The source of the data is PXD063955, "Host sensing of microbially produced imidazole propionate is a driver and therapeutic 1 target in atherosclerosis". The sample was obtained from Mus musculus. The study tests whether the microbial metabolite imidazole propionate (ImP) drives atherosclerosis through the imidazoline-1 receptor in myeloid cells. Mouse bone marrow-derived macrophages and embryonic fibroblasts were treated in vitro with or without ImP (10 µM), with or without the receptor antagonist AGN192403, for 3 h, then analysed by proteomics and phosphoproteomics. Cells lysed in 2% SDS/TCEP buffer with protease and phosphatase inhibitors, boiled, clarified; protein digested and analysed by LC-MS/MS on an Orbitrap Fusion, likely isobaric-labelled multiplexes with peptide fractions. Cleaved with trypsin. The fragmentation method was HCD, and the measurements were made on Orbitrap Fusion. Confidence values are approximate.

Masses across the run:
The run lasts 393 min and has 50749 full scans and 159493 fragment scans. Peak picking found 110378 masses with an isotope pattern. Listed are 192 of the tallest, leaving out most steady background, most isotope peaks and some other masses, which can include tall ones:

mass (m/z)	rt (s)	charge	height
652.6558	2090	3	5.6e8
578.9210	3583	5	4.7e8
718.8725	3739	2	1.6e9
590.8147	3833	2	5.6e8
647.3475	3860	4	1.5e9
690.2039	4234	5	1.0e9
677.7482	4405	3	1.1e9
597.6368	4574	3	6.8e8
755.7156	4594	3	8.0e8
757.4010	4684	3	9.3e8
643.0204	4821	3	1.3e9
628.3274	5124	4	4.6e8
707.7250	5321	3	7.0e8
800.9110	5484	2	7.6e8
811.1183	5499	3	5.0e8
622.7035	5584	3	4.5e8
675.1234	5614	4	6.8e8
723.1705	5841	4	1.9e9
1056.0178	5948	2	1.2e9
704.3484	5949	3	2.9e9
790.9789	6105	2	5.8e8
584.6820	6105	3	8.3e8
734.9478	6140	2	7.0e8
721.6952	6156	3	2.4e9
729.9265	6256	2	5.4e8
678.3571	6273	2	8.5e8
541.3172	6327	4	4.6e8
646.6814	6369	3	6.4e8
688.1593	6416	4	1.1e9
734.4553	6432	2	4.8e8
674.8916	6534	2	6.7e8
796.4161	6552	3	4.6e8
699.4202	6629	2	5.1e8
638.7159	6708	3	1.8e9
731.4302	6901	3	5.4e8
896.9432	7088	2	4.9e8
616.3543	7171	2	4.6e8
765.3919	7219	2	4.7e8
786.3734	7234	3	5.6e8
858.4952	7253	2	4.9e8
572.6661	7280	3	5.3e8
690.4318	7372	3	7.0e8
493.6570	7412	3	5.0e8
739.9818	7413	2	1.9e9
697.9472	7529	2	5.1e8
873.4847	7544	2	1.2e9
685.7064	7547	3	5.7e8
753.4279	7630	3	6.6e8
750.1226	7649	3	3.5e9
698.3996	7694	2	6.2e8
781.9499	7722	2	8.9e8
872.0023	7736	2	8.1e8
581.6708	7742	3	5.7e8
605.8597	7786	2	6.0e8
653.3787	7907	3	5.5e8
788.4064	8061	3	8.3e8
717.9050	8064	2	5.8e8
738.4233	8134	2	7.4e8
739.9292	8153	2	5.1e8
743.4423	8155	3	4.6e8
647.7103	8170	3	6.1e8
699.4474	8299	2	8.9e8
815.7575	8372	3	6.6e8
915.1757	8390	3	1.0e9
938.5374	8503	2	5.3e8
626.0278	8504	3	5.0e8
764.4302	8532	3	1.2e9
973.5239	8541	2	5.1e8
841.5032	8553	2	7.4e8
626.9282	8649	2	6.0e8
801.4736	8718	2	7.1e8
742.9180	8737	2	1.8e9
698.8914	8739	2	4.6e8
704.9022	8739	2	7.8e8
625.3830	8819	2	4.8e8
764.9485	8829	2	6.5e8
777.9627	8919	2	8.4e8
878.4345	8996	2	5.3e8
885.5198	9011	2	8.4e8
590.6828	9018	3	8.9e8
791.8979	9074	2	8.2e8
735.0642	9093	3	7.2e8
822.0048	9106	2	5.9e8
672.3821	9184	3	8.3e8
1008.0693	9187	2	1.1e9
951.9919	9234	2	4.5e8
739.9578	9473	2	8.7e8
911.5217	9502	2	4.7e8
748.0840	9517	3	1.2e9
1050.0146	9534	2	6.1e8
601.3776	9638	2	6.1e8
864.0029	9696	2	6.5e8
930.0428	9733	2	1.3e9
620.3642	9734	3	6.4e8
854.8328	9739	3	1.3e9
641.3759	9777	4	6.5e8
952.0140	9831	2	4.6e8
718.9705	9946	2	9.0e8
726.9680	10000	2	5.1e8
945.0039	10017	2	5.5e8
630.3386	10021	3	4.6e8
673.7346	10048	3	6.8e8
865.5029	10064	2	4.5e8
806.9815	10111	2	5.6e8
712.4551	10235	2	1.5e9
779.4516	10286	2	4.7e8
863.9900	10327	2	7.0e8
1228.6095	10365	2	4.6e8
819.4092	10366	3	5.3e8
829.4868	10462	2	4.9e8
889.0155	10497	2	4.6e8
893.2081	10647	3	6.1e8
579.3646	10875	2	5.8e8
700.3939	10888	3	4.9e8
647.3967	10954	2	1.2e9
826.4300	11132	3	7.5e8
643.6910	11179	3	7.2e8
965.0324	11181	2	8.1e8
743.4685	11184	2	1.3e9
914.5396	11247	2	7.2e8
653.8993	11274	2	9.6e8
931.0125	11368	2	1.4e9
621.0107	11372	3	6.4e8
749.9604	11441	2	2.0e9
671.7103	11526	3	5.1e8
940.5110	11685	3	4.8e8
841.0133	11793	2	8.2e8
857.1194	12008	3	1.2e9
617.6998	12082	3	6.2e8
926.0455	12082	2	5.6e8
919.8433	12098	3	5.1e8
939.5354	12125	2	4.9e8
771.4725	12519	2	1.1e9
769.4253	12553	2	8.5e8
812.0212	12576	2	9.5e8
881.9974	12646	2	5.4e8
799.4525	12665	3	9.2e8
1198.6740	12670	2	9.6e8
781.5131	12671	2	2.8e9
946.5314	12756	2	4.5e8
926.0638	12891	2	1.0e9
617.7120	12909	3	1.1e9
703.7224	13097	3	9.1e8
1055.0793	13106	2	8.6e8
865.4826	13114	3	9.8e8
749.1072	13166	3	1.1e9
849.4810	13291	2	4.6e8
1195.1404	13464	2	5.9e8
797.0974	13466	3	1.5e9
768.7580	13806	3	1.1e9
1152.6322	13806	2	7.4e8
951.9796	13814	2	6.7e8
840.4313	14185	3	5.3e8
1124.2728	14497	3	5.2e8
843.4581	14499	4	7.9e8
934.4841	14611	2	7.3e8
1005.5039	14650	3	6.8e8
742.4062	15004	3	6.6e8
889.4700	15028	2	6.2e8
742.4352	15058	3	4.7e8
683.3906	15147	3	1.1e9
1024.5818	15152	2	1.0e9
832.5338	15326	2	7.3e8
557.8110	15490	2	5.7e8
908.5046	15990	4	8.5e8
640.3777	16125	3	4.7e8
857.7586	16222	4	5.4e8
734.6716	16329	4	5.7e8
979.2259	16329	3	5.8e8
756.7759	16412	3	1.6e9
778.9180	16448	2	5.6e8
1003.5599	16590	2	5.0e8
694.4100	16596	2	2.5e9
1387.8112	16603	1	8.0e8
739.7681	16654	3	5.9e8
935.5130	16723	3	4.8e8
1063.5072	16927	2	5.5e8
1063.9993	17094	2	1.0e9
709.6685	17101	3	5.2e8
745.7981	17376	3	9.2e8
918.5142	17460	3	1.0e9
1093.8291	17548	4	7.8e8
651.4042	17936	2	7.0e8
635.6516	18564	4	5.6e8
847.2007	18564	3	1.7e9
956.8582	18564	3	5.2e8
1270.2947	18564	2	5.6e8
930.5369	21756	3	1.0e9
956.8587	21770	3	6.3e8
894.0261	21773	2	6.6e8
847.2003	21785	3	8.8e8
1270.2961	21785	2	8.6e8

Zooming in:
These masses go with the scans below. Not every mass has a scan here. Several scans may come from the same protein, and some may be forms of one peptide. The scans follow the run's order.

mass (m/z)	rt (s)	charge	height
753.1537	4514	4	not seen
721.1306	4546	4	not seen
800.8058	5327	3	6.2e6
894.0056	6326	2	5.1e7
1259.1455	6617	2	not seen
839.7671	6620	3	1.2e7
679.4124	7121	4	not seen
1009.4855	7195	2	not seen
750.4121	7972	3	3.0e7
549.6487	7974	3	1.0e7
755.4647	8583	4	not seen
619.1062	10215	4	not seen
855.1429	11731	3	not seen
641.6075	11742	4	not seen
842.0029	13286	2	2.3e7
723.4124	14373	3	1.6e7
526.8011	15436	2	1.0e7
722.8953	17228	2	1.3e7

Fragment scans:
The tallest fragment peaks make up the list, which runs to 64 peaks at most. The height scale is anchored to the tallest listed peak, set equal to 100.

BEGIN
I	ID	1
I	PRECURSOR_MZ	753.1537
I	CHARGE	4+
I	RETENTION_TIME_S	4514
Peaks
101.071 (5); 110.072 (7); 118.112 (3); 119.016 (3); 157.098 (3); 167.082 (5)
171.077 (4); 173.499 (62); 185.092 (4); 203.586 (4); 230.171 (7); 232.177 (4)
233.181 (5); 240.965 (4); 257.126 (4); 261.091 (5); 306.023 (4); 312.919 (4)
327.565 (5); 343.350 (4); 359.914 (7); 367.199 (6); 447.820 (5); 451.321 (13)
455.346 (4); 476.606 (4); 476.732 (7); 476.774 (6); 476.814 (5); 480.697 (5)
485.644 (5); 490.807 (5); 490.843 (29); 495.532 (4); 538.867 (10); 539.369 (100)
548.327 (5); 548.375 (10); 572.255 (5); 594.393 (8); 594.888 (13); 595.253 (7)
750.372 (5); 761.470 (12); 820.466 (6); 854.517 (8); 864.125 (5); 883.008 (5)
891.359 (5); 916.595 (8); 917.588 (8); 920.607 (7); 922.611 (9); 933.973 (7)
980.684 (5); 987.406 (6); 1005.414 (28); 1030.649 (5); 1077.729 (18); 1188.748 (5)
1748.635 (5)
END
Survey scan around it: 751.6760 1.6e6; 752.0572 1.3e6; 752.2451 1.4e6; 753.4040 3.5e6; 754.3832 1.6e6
Leading candidate: METTHSFGNPSISVSTQQPPK[TMTpro]K[TMTpro]
Probability correct: 0.90
Source protein: Lipoma-preferred partner homolog (Lpp, Q8BFW7)
Labelled peaks: {"101.071": "immonium Q", "110.072": "immonium H", "157.098": "PS-CO internal", "167.082": "PS-H2O internal", "185.092": "PS internal", "257.126": "QQ internal", "261.091": "b2+", "327.565": "y3+++", "359.914": "y4+++", "451.321": "y1+", "490.843": "y3++", "539.369": "y4++", "594.888": "y5-NH3++", "595.253": "b11++", "761.470": "y8++", "854.517": "y10++", "891.359": "b8+", "980.684": "y3+", "987.406": "b9-H2O+", "1005.414": "b9+", "1077.729": "y4+"}

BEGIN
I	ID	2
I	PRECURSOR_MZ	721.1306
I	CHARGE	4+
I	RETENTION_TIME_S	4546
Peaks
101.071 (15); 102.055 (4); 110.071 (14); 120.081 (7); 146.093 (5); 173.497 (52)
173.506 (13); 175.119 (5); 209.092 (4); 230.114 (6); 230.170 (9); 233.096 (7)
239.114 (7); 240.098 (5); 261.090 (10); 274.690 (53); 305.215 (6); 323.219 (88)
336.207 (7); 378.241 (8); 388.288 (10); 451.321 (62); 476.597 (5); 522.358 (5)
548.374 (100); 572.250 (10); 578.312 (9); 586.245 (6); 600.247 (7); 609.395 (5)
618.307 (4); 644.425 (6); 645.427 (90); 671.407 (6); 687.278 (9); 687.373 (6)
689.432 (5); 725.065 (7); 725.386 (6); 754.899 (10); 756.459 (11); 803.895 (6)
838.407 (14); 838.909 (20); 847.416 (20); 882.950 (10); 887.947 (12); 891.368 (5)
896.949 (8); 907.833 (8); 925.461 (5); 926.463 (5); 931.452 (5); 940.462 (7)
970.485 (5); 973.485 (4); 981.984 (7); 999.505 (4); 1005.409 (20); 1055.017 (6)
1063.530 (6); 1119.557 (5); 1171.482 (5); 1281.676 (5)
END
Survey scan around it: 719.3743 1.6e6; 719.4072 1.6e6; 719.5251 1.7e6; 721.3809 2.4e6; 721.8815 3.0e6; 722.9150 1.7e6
Leading candidate: [TMTpro]-METTHSFGNPSISVSTQQPPK[TMTpro]
Probability correct: 0.90
Source protein: Lipoma-preferred partner homolog (Lpp, Q8BFW7)
Labelled peaks: {"101.071": "immonium Q", "102.055": "immonium E", "110.071": "immonium H", "120.081": "immonium F", "230.114": "TQ internal", "239.114": "TH internal", "274.690": "y2++", "305.215": "intact tag", "323.219": "y3++", "451.321": "y1+", "548.374": "y2+", "645.427": "y3+", "756.459": "y4-NH3+", "803.895": "b12++", "838.407": "b13-H2O++", "838.909": "b13-NH3++", "847.416": "b13++", "887.947": "b14-H2O++", "896.949": "b14++", "931.452": "b15-H2O++", "940.462": "b15++", "981.984": "b16-H2O++", "1055.017": "b17++"}

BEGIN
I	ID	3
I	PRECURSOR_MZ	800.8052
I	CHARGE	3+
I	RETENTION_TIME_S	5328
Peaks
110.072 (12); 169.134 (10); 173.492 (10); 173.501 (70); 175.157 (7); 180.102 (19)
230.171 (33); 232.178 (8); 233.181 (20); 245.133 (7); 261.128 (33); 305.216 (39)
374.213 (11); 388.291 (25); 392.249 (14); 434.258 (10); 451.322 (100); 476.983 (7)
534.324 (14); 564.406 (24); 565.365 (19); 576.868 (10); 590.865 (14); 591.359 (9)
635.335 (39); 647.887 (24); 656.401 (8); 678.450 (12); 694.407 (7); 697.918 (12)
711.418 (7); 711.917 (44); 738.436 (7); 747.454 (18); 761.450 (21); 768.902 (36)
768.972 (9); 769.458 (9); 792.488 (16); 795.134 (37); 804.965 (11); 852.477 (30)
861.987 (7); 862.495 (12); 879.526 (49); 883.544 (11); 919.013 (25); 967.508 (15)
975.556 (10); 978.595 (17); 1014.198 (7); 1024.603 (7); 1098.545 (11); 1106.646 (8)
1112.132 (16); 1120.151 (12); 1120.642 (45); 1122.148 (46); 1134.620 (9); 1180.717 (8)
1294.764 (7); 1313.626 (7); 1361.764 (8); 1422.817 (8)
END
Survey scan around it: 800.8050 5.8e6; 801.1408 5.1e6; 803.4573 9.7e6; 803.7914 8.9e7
Leading candidate: [TMTpro]-SQDK[TMTpro]LNQVSNNIK[TMTpro]
Probability correct: 0.99
Source protein: Very-long-chain 3-oxoacyl-CoA reductase (Hsd17b12, O70503)
Labelled peaks: {"305.216": "intact tag", "392.249": "b1+", "451.322": "y1+", "534.324": "b4++", "564.406": "y2+", "590.865": "b5++", "635.335": "b3+", "647.887": "b6++", "678.450": "y3+", "711.917": "b7++", "761.450": "b8++", "792.488": "y4+", "795.134": "p-NH3+++", "804.965": "b9++", "861.987": "b10++", "862.495": "y5-NH3+", "879.526": "y5+", "883.544": "y10++", "919.013": "b11++", "975.556": "b12++", "978.595": "y6+", "1106.646": "y7+", "1180.717": "b5+", "1294.764": "b6+", "1422.817": "b7+"}

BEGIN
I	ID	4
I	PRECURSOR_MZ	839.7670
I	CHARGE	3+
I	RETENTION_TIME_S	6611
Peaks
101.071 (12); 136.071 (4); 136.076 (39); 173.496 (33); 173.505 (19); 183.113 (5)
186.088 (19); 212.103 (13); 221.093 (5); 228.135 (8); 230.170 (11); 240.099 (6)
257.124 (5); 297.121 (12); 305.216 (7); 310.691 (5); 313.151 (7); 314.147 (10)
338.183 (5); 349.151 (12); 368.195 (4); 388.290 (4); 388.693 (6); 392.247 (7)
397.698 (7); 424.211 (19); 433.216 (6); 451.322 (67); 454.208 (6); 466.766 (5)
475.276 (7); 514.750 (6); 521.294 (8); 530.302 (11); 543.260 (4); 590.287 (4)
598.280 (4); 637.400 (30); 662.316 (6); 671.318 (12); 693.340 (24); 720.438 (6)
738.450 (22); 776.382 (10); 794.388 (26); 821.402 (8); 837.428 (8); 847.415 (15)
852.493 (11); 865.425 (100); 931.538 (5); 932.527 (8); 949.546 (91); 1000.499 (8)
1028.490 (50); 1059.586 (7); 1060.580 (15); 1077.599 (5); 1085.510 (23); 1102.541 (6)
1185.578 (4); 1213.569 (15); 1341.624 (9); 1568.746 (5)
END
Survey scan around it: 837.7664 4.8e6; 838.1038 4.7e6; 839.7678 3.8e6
Leading candidate: [TMTpro]-SEGDTAYGQQVQPNTWK[TMTpro]
Probability correct: 0.99
Source protein: Lipoma-preferred partner homolog (Lpp, Q8BFW7)
Labelled peaks: {"101.071": "immonium Q", "136.076": "immonium Y", "186.088": "GQ internal", "212.103": "PN internal", "221.093": "YG internal", "228.135": "QV internal", "257.124": "QQ internal", "305.216": "intact tag", "310.691": "y2-NH3++", "313.151": "PNT internal", "314.147": "GQQ internal", "349.151": "YGQ internal", "392.247": "b1+", "451.322": "y1+", "466.766": "y5-NH3++", "475.276": "y5++", "521.294": "b2+", "530.302": "y6-H2O++", "637.400": "y2+", "693.340": "b4+", "720.438": "y3-H2O+", "738.450": "y3+", "776.382": "b5-H2O+", "794.388": "b5+", "837.428": "a6+", "847.415": "b6-H2O+", "852.493": "y4+", "865.425": "b6+", "931.538": "y5-H2O+", "932.527": "y5-NH3+", "949.546": "y5+", "1000.499": "a7+", "1028.490": "b7+", "1059.586": "y6-H2O+", "1060.580": "y6-NH3+", "1077.599": "y6+", "1085.510": "b8+", "1185.578": "a9+", "1213.569": "b9+", "1341.624": "b10+", "1568.746": "b12+"}

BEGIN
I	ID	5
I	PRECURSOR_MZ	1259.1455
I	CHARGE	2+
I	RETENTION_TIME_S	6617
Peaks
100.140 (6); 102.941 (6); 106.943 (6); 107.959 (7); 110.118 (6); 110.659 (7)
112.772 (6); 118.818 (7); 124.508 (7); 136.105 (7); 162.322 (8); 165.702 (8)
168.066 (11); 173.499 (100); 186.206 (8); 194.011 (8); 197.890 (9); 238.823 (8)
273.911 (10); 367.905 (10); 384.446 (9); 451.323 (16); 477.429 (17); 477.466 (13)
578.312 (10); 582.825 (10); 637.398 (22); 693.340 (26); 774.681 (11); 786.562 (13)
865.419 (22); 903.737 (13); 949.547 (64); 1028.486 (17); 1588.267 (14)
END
The same neutral mass as scan 4, at another charge and at about the same time. The peaks in common include scan 4's b4+, b6+, b7+, y1+, y2+ and y5+.
Leading candidate: [TMTpro]-SEGDTAYGQQVQPNTWK[TMTpro]
Probability correct: 0.90
Source protein: Lipoma-preferred partner homolog (Lpp, Q8BFW7)
Labelled peaks: {"451.323": "y1+", "578.312": "b3+", "637.398": "y2+", "693.340": "b4+", "865.419": "b6+", "949.547": "y5+", "1028.486": "b7+"}

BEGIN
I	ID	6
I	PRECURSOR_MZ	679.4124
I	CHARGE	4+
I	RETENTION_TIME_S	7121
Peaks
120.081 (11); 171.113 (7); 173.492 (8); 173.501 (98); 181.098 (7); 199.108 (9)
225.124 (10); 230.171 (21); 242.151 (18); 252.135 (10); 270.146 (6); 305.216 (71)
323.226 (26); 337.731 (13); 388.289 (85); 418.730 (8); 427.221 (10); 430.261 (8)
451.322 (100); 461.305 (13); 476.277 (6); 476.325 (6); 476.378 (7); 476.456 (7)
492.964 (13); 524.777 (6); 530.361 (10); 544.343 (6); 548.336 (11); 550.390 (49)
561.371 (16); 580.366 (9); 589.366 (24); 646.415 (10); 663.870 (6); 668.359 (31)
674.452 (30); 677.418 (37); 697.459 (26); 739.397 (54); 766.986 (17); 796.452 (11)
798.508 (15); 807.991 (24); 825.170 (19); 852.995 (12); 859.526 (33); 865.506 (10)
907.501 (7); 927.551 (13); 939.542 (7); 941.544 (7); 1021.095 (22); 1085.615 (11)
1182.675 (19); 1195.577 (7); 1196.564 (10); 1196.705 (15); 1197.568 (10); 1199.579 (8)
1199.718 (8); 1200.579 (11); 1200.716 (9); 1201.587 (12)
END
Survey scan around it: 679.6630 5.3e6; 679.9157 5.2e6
Leading candidate: IQK[TMTpro]PTLDK[TMTpro]PSAETFVK[TMTpro]
Probability correct: 0.99
Source protein: Very-long-chain 3-oxoacyl-CoA reductase (Hsd17b12, O70503)
Labelled peaks: {"120.081": "immonium F", "225.124": "b2-NH3+", "242.151": "b2+", "305.216": "intact tag", "337.731": "b3++", "427.221": "PTLD internal", "451.322": "y1+", "550.390": "y2+", "674.452": "b3+", "697.459": "y3+", "766.986": "b8++", "798.508": "y4+", "807.991": "y9++", "825.170": "y14+++", "859.526": "PTLDK[TMTpro] internal", "865.506": "y10++", "927.551": "y5+", "1021.095": "y13++", "1085.615": "y7+", "1182.675": "y8+"}

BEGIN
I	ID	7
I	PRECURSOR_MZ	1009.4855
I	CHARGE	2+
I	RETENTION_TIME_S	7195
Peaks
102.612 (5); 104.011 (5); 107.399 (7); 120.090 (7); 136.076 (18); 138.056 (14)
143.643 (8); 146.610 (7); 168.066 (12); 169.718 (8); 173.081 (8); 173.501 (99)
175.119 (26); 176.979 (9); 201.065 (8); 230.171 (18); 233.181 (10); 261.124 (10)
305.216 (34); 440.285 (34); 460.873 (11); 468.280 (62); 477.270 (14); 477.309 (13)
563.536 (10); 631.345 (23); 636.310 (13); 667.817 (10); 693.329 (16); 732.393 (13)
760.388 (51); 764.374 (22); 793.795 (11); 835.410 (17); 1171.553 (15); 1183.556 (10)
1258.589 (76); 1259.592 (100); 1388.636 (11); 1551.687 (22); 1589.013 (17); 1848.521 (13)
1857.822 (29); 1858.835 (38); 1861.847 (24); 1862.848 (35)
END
Leading candidate: [TMTpro]-YYEPYYAAGPSYGGR
Probability correct: 0.99
Source protein: Lipoma-preferred partner homolog (Lpp, Q8BFW7)
Labelled peaks: {"136.076": "immonium Y", "175.119": "y1+", "305.216": "intact tag", "440.285": "a1+", "468.280": "b1+", "631.345": "b2+", "636.310": "y6+", "693.329": "y7+", "732.393": "a3+", "760.388": "b3+", "764.374": "y8+", "835.410": "y9+", "1183.556": "b6+", "1258.589": "y12+", "1259.592": "y12+ 13C"}

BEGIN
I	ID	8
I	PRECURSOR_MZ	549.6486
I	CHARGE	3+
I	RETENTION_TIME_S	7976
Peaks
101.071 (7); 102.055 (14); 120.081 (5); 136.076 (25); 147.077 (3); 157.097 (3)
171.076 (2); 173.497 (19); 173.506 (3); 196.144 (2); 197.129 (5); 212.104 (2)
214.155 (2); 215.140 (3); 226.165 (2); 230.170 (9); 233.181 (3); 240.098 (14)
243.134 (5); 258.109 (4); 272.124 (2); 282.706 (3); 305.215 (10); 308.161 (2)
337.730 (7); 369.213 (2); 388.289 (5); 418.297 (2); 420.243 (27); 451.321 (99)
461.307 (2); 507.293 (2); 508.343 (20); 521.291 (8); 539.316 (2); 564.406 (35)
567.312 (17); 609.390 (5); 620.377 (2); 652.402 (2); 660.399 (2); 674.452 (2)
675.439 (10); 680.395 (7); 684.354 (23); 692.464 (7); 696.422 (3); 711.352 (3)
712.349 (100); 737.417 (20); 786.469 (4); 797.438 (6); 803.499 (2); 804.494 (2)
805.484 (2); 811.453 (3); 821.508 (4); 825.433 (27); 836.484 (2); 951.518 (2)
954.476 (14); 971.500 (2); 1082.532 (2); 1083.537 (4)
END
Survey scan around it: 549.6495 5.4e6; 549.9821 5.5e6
Leading candidate: [TMTpro]-DFIGVDSTGK[TMTpro]
Probability correct: 0.99
Source protein: Translation initiation factor eIF2B subunit gamma (Eif2b3, B1AUN2)
Labelled peaks: {"120.081": "immonium F", "226.165": "y1++", "272.124": "GVD internal", "305.215": "intact tag", "420.243": "b1+", "451.321": "y1+", "508.343": "y2+", "539.316": "a2+", "567.312": "b2+", "609.390": "y3+", "652.402": "a3+", "680.395": "b3+", "696.422": "y4+", "737.417": "b4+", "811.453": "y5+", "836.484": "b5+", "951.518": "b6+"}
Probably mixed in: [TMTpro]-DEYIEQLK[TMTpro]/3 at m/z 549.31, with y2+ 564.406, y3+ 692.464, b3+ 712.349, y4+ 821.508, b4+ 825.433, b5+ 954.476, b6+ 1082.532

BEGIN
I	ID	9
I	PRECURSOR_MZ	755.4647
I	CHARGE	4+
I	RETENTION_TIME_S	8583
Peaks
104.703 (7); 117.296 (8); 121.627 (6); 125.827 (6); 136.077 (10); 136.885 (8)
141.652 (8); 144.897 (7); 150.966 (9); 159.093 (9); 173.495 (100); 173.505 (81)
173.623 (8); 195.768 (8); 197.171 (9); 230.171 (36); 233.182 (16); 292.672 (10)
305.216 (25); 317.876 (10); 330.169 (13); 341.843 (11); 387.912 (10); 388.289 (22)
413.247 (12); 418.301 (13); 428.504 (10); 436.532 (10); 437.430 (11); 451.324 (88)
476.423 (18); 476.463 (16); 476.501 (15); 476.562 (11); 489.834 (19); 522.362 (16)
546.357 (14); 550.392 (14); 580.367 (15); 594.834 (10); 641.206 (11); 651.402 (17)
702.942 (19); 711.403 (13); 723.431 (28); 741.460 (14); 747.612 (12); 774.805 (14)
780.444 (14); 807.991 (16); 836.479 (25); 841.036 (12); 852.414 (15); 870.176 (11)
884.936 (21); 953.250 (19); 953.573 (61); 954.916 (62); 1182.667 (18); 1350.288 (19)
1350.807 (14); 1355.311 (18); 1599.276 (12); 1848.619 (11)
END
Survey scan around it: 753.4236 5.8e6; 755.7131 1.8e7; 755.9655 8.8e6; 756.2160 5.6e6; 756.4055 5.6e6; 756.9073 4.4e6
Compared with scan 6, this peptide measures about 304.21 Da heavier. Recurring here: scan 6's y1+, y2+, y8+ and y9++. Shifted by that mass, divided by the ion's charge: that scan's b2+ to 546.357, b3++ to 489.834.
Leading candidate: [TMTpro]-IQK[TMTpro]PTLDK[TMTpro]PSAETFVK[TMTpro]
Probability correct: 0.99
Source protein: Very-long-chain 3-oxoacyl-CoA reductase (Hsd17b12, O70503)
Labelled peaks: {"305.216": "intact tag", "418.301": "b1+", "451.324": "y1+", "489.834": "b3++", "546.357": "b2+", "550.392": "y2+", "580.367": "b5-NH3++", "702.942": "b7++", "774.805": "b13+++", "807.991": "y9++", "1182.667": "y8+"}

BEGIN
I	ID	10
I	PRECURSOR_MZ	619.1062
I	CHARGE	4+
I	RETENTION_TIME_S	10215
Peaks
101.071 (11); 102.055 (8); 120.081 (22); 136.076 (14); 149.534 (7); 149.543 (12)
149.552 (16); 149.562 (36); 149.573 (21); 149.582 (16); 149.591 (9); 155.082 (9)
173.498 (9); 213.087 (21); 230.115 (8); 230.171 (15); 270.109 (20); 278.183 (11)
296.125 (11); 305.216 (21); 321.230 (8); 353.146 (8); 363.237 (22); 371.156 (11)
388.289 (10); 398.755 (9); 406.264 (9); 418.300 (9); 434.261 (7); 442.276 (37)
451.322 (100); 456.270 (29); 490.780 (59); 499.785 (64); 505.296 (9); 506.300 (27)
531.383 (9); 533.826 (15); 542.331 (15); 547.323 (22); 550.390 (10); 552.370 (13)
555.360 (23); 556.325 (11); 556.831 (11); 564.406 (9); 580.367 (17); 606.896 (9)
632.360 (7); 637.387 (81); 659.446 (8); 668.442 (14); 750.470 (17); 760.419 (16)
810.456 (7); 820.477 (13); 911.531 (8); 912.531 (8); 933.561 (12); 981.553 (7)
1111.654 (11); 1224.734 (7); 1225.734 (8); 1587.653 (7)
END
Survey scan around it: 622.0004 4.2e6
Leading candidate: [TMTpro]-HLIGADSLIGPDTQIGEK[TMTpro] via the M+1 peak
Probability correct: 0.99
Source protein: Translation initiation factor eIF2B subunit gamma (Eif2b3, B1AUN2)
Labelled peaks: {"101.071": "immonium Q", "102.055": "immonium E", "155.082": "GP internal", "213.087": "PD internal", "230.115": "TQ internal", "270.109": "GPD internal", "278.183": "b2++", "305.216": "intact tag", "363.237": "b4++", "371.156": "GPDT internal", "398.755": "b5++", "442.276": "b1+", "451.322": "y1+", "456.270": "b6++", "490.780": "b7-H2O++", "499.785": "b7++", "547.323": "b8-H2O++", "555.360": "b2+", "556.325": "b8++", "556.831": "b8++ 13C", "580.367": "y2+", "637.387": "y3+", "668.442": "b3+", "750.470": "y4+", "911.531": "b6+", "912.531": "b6+ 13C", "1111.654": "b8+", "1224.734": "b9+", "1225.734": "b9+ 13C"}

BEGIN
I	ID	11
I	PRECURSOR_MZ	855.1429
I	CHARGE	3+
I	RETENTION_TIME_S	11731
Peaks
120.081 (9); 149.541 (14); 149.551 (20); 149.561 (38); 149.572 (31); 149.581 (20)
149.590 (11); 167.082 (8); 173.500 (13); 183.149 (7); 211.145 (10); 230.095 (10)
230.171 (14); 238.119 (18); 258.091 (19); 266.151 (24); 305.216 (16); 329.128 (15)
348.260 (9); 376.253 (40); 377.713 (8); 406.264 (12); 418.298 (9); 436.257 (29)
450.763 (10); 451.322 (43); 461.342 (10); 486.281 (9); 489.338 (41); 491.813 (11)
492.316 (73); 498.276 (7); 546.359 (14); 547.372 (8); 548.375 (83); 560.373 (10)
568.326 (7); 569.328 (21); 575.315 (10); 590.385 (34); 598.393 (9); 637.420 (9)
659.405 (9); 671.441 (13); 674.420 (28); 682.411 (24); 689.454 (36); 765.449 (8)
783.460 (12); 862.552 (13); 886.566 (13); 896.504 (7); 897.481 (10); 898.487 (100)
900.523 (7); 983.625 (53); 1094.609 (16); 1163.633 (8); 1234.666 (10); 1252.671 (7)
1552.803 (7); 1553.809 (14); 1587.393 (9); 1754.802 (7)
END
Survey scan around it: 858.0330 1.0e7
Leading candidate: [TMTpro]-TYITDPVSAPC[Carbamidomethyl]APPLQPK[TMTpro]
Probability correct: 0.99
Source protein: Lipoma-preferred partner homolog (Lpp, Q8BFW7)
Labelled peaks: {"183.149": "PL-CO internal", "211.145": "PL internal", "230.095": "PC[Carbamidomethyl]-CO internal", "258.091": "PC[Carbamidomethyl] internal", "266.151": "APP internal", "305.216": "intact tag", "329.128": "APC[Carbamidomethyl] internal", "406.264": "b1+", "436.257": "PPLQ internal", "451.322": "y1+", "492.316": "y6++", "548.375": "y2+", "569.328": "b2+", "659.405": "y3-NH3+", "682.411": "b3+", "765.449": "b4-H2O+", "783.460": "b4+", "886.566": "y5+", "898.487": "b5+", "983.625": "y6+", "1094.609": "b7+", "1163.633": "b8-H2O+", "1234.666": "b9-H2O+", "1252.671": "b9+"}

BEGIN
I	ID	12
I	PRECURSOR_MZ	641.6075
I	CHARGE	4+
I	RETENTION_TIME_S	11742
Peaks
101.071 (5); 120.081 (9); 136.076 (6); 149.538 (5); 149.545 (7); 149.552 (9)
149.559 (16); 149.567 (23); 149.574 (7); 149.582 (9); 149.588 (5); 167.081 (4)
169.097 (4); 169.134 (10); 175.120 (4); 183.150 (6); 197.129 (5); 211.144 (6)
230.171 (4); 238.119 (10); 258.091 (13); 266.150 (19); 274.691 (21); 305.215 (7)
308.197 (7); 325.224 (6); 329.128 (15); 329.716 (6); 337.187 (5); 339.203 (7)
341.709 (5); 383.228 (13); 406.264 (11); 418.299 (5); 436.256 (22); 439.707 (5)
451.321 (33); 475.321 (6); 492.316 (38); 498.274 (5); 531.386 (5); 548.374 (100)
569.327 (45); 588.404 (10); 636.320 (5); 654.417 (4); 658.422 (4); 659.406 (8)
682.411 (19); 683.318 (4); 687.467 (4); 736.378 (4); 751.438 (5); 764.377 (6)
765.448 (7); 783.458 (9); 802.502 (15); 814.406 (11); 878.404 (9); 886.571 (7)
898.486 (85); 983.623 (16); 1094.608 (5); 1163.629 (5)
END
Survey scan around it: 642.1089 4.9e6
Same neutral mass as scan 11, in a different charge state and at about the same time. The peaks in common include that scan's b4+, b5+, b7+, y1+, y2+, y5+, y6+ and y6++.
Leading candidate: [TMTpro]-TYITDPVSAPC[Carbamidomethyl]APPLQPK[TMTpro]
Probability correct: 0.99
Source protein: Lipoma-preferred partner homolog (Lpp, Q8BFW7)
Labelled peaks: {"101.071": "immonium Q", "136.076": "immonium Y", "169.097": "AP internal", "169.134": "PV-CO internal", "183.150": "PL-CO internal", "197.129": "PV internal", "211.144": "PL internal", "258.091": "PC[Carbamidomethyl] internal", "266.150": "APP internal", "274.691": "y2++", "305.215": "intact tag", "308.197": "PPL internal", "329.128": "APC[Carbamidomethyl] internal", "339.203": "PLQ internal", "406.264": "b1+", "436.256": "PPLQ internal", "451.321": "y1+", "492.316": "y6++", "548.374": "y2+", "569.327": "b2+", "636.320": "PC[Carbamidomethyl]APPL internal", "654.417": "a3+", "658.422": "y3-H2O+", "659.406": "y3-NH3+", "682.411": "b3+", "765.448": "b4-H2O+", "783.458": "b4+", "886.571": "y5+", "898.486": "b5+", "983.623": "y6+", "1094.608": "b7+", "1163.629": "b8-H2O+"}

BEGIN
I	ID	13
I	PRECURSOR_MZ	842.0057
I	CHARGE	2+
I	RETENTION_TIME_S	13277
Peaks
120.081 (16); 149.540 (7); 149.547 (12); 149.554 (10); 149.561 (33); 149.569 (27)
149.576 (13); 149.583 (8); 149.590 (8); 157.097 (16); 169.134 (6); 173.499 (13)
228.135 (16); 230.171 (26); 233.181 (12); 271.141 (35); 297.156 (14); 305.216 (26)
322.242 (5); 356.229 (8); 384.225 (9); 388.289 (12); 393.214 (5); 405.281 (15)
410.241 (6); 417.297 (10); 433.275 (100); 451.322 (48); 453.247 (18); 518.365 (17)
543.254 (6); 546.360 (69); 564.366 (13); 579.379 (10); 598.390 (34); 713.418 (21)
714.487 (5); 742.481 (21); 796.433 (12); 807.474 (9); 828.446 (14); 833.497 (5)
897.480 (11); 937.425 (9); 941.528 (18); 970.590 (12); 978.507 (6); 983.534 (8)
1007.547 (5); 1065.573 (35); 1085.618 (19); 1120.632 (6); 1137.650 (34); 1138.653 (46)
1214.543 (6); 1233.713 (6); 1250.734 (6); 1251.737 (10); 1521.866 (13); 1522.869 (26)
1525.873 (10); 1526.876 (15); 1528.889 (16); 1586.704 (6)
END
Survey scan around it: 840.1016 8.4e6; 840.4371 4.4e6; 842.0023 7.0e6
Leading candidate: not identified

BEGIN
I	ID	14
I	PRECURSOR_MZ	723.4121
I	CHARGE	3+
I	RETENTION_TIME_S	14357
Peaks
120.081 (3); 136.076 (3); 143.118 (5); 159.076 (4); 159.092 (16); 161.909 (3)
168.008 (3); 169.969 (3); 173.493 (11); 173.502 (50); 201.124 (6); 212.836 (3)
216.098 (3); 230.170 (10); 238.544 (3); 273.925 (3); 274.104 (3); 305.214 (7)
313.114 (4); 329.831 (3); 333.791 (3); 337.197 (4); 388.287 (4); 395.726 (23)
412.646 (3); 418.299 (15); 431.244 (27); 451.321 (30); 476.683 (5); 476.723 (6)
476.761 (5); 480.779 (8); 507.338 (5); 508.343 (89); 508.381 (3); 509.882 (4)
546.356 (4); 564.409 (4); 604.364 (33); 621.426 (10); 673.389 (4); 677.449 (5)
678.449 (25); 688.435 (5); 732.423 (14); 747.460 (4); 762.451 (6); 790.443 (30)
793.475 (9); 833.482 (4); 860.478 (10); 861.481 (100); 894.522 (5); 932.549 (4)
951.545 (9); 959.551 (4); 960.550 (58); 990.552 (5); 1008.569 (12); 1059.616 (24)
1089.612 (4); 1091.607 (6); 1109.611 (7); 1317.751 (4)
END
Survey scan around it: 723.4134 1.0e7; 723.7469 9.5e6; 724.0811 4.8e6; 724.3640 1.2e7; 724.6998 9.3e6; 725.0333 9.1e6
Leading candidate: [TMTpro]-LGEWAVVTGGTDGIGK[TMTpro]
Probability correct: 0.99
Source protein: Very-long-chain 3-oxoacyl-CoA reductase (Hsd17b12, O70503)
Labelled peaks: {"159.076": "TG internal", "159.092": "immonium W", "201.124": "VT internal", "216.098": "TGG internal", "274.104": "GTD internal", "305.214": "intact tag", "418.299": "b1+", "451.321": "y1+", "508.343": "y2+", "604.364": "b3+", "621.426": "y3+", "678.449": "y4+", "762.451": "a4+", "790.443": "b4+", "793.475": "y5+", "833.482": "a5+", "861.481": "b5+", "894.522": "y6+", "932.549": "a6+", "951.545": "y7+", "960.550": "b6+", "990.552": "y8-H2O+", "1008.569": "y8+", "1059.616": "b7+", "1091.607": "y9-H2O+", "1109.611": "y9+"}

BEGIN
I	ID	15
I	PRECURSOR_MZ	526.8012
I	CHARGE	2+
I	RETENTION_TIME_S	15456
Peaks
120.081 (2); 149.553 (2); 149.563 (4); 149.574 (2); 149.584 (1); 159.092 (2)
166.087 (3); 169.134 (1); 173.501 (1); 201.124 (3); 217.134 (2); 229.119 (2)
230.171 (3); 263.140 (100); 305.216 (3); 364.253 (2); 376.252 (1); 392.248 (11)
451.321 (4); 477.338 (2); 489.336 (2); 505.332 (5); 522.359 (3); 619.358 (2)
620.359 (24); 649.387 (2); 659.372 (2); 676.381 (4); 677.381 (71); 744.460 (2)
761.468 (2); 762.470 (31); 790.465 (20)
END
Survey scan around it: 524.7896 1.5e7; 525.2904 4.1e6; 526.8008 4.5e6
Leading candidate: [TMTpro]-SLDGIPF
Probability correct: 0.99
Source protein: Lipoma-preferred partner homolog (Lpp, Q8BFW7)
Labelled peaks: {"120.081": "immonium F", "166.087": "y1+", "201.124": "LD-CO internal", "229.119": "LD internal", "263.140": "y2+", "305.216": "intact tag", "364.253": "a1+", "392.248": "b1+", "477.338": "a2+", "505.332": "b2+", "620.359": "b3+", "649.387": "a4+", "659.372": "b4-H2O+", "677.381": "b4+", "762.470": "a5+", "790.465": "b5+"}

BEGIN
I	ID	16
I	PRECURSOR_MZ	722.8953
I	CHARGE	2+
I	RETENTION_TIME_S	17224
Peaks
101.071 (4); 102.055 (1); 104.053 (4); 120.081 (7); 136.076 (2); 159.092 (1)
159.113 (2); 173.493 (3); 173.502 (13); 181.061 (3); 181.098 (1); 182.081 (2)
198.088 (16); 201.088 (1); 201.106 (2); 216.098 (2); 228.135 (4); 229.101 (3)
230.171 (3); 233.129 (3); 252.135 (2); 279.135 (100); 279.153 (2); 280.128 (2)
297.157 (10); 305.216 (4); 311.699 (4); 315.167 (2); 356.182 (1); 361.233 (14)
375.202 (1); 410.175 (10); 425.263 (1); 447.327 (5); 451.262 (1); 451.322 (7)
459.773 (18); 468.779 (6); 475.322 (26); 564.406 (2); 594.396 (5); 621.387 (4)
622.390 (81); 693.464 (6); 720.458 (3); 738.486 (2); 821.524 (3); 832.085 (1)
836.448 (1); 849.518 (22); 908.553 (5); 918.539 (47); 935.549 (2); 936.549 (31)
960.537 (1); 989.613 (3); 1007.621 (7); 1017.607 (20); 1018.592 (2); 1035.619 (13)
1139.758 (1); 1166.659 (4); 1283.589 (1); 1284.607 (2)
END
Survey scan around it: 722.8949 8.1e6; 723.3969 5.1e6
Leading candidate: [TMTpro]-GIFVQSVMPY
Probability correct: 0.99
Source protein: Very-long-chain 3-oxoacyl-CoA reductase (Hsd17b12, O70503)
Labelled peaks: {"101.071": "immonium Q", "104.053": "immonium M", "120.081": "immonium F", "136.076": "immonium Y", "182.081": "y1+", "198.088": "QS-H2O internal", "201.106": "MP-CO internal", "216.098": "QS internal", "228.135": "VQ internal", "229.101": "MP internal", "279.135": "y2+", "297.157": "VQS-H2O internal", "305.216": "intact tag", "315.167": "VQS internal", "375.202": "FVQ internal", "410.175": "y3+", "447.327": "a2+", "475.322": "b2+", "594.396": "a3+", "622.390": "b3+", "821.524": "a5+", "849.518": "b5+", "908.553": "a6+", "918.539": "b6-H2O+", "936.549": "b6+", "1007.621": "a7+", "1017.607": "b7-H2O+", "1018.592": "b7-NH3+", "1035.619": "b7+", "1166.659": "b8+"}

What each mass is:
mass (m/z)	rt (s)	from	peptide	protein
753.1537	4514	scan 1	METTHSFGNPSISVSTQQPPK[TMTpro]K[TMTpro]	Lpp
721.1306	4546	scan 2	[TMTpro]-METTHSFGNPSISVSTQQPPK[TMTpro]	Lpp
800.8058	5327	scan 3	[TMTpro]-SQDK[TMTpro]LNQVSNNIK[TMTpro]	Hsd17b12
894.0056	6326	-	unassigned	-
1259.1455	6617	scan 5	[TMTpro]-SEGDTAYGQQVQPNTWK[TMTpro]	Lpp
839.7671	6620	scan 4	[TMTpro]-SEGDTAYGQQVQPNTWK[TMTpro]	Lpp
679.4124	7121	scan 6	IQK[TMTpro]PTLDK[TMTpro]PSAETFVK[TMTpro]	Hsd17b12
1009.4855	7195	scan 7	[TMTpro]-YYEPYYAAGPSYGGR	Lpp
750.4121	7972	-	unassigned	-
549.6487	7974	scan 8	[TMTpro]-DFIGVDSTGK[TMTpro]	Eif2b3
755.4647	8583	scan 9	[TMTpro]-IQK[TMTpro]PTLDK[TMTpro]PSAETFVK[TMTpro]	Hsd17b12
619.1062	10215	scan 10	[TMTpro]-HLIGADSLIGPDTQIGEK[TMTpro] via the M+1 peak	Eif2b3
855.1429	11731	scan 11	[TMTpro]-TYITDPVSAPC[Carbamidomethyl]APPLQPK[TMTpro]	Lpp
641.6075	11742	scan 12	[TMTpro]-TYITDPVSAPC[Carbamidomethyl]APPLQPK[TMTpro]	Lpp
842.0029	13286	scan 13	unassigned	-
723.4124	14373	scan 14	[TMTpro]-LGEWAVVTGGTDGIGK[TMTpro]	Hsd17b12
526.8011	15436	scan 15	[TMTpro]-SLDGIPF	Lpp
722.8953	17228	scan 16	[TMTpro]-GIFVQSVMPY	Hsd17b12

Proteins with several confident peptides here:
- Scans 1, 2, 4, 5, 7, 11, 12 and 15: 6 peptides of Lipoma-preferred partner homolog (Lpp, Q8BFW7). These scans cover residues 23-44, 297-328, 355-372 and 509-515 of its 613 residues.
- Scans 3, 6, 9, 14 and 16: 4 peptides of Very-long-chain 3-oxoacyl-CoA reductase (Hsd17b12, O70503). These scans cover residues 49-64, 83-95, 224-233 and 242-257 of its 312 residues.
- Scans 8 and 10: 2 peptides of Translation initiation factor eIF2B subunit gamma (Eif2b3, B1AUN2). These scans cover residues 156-165 and 350-367 of its 452 residues.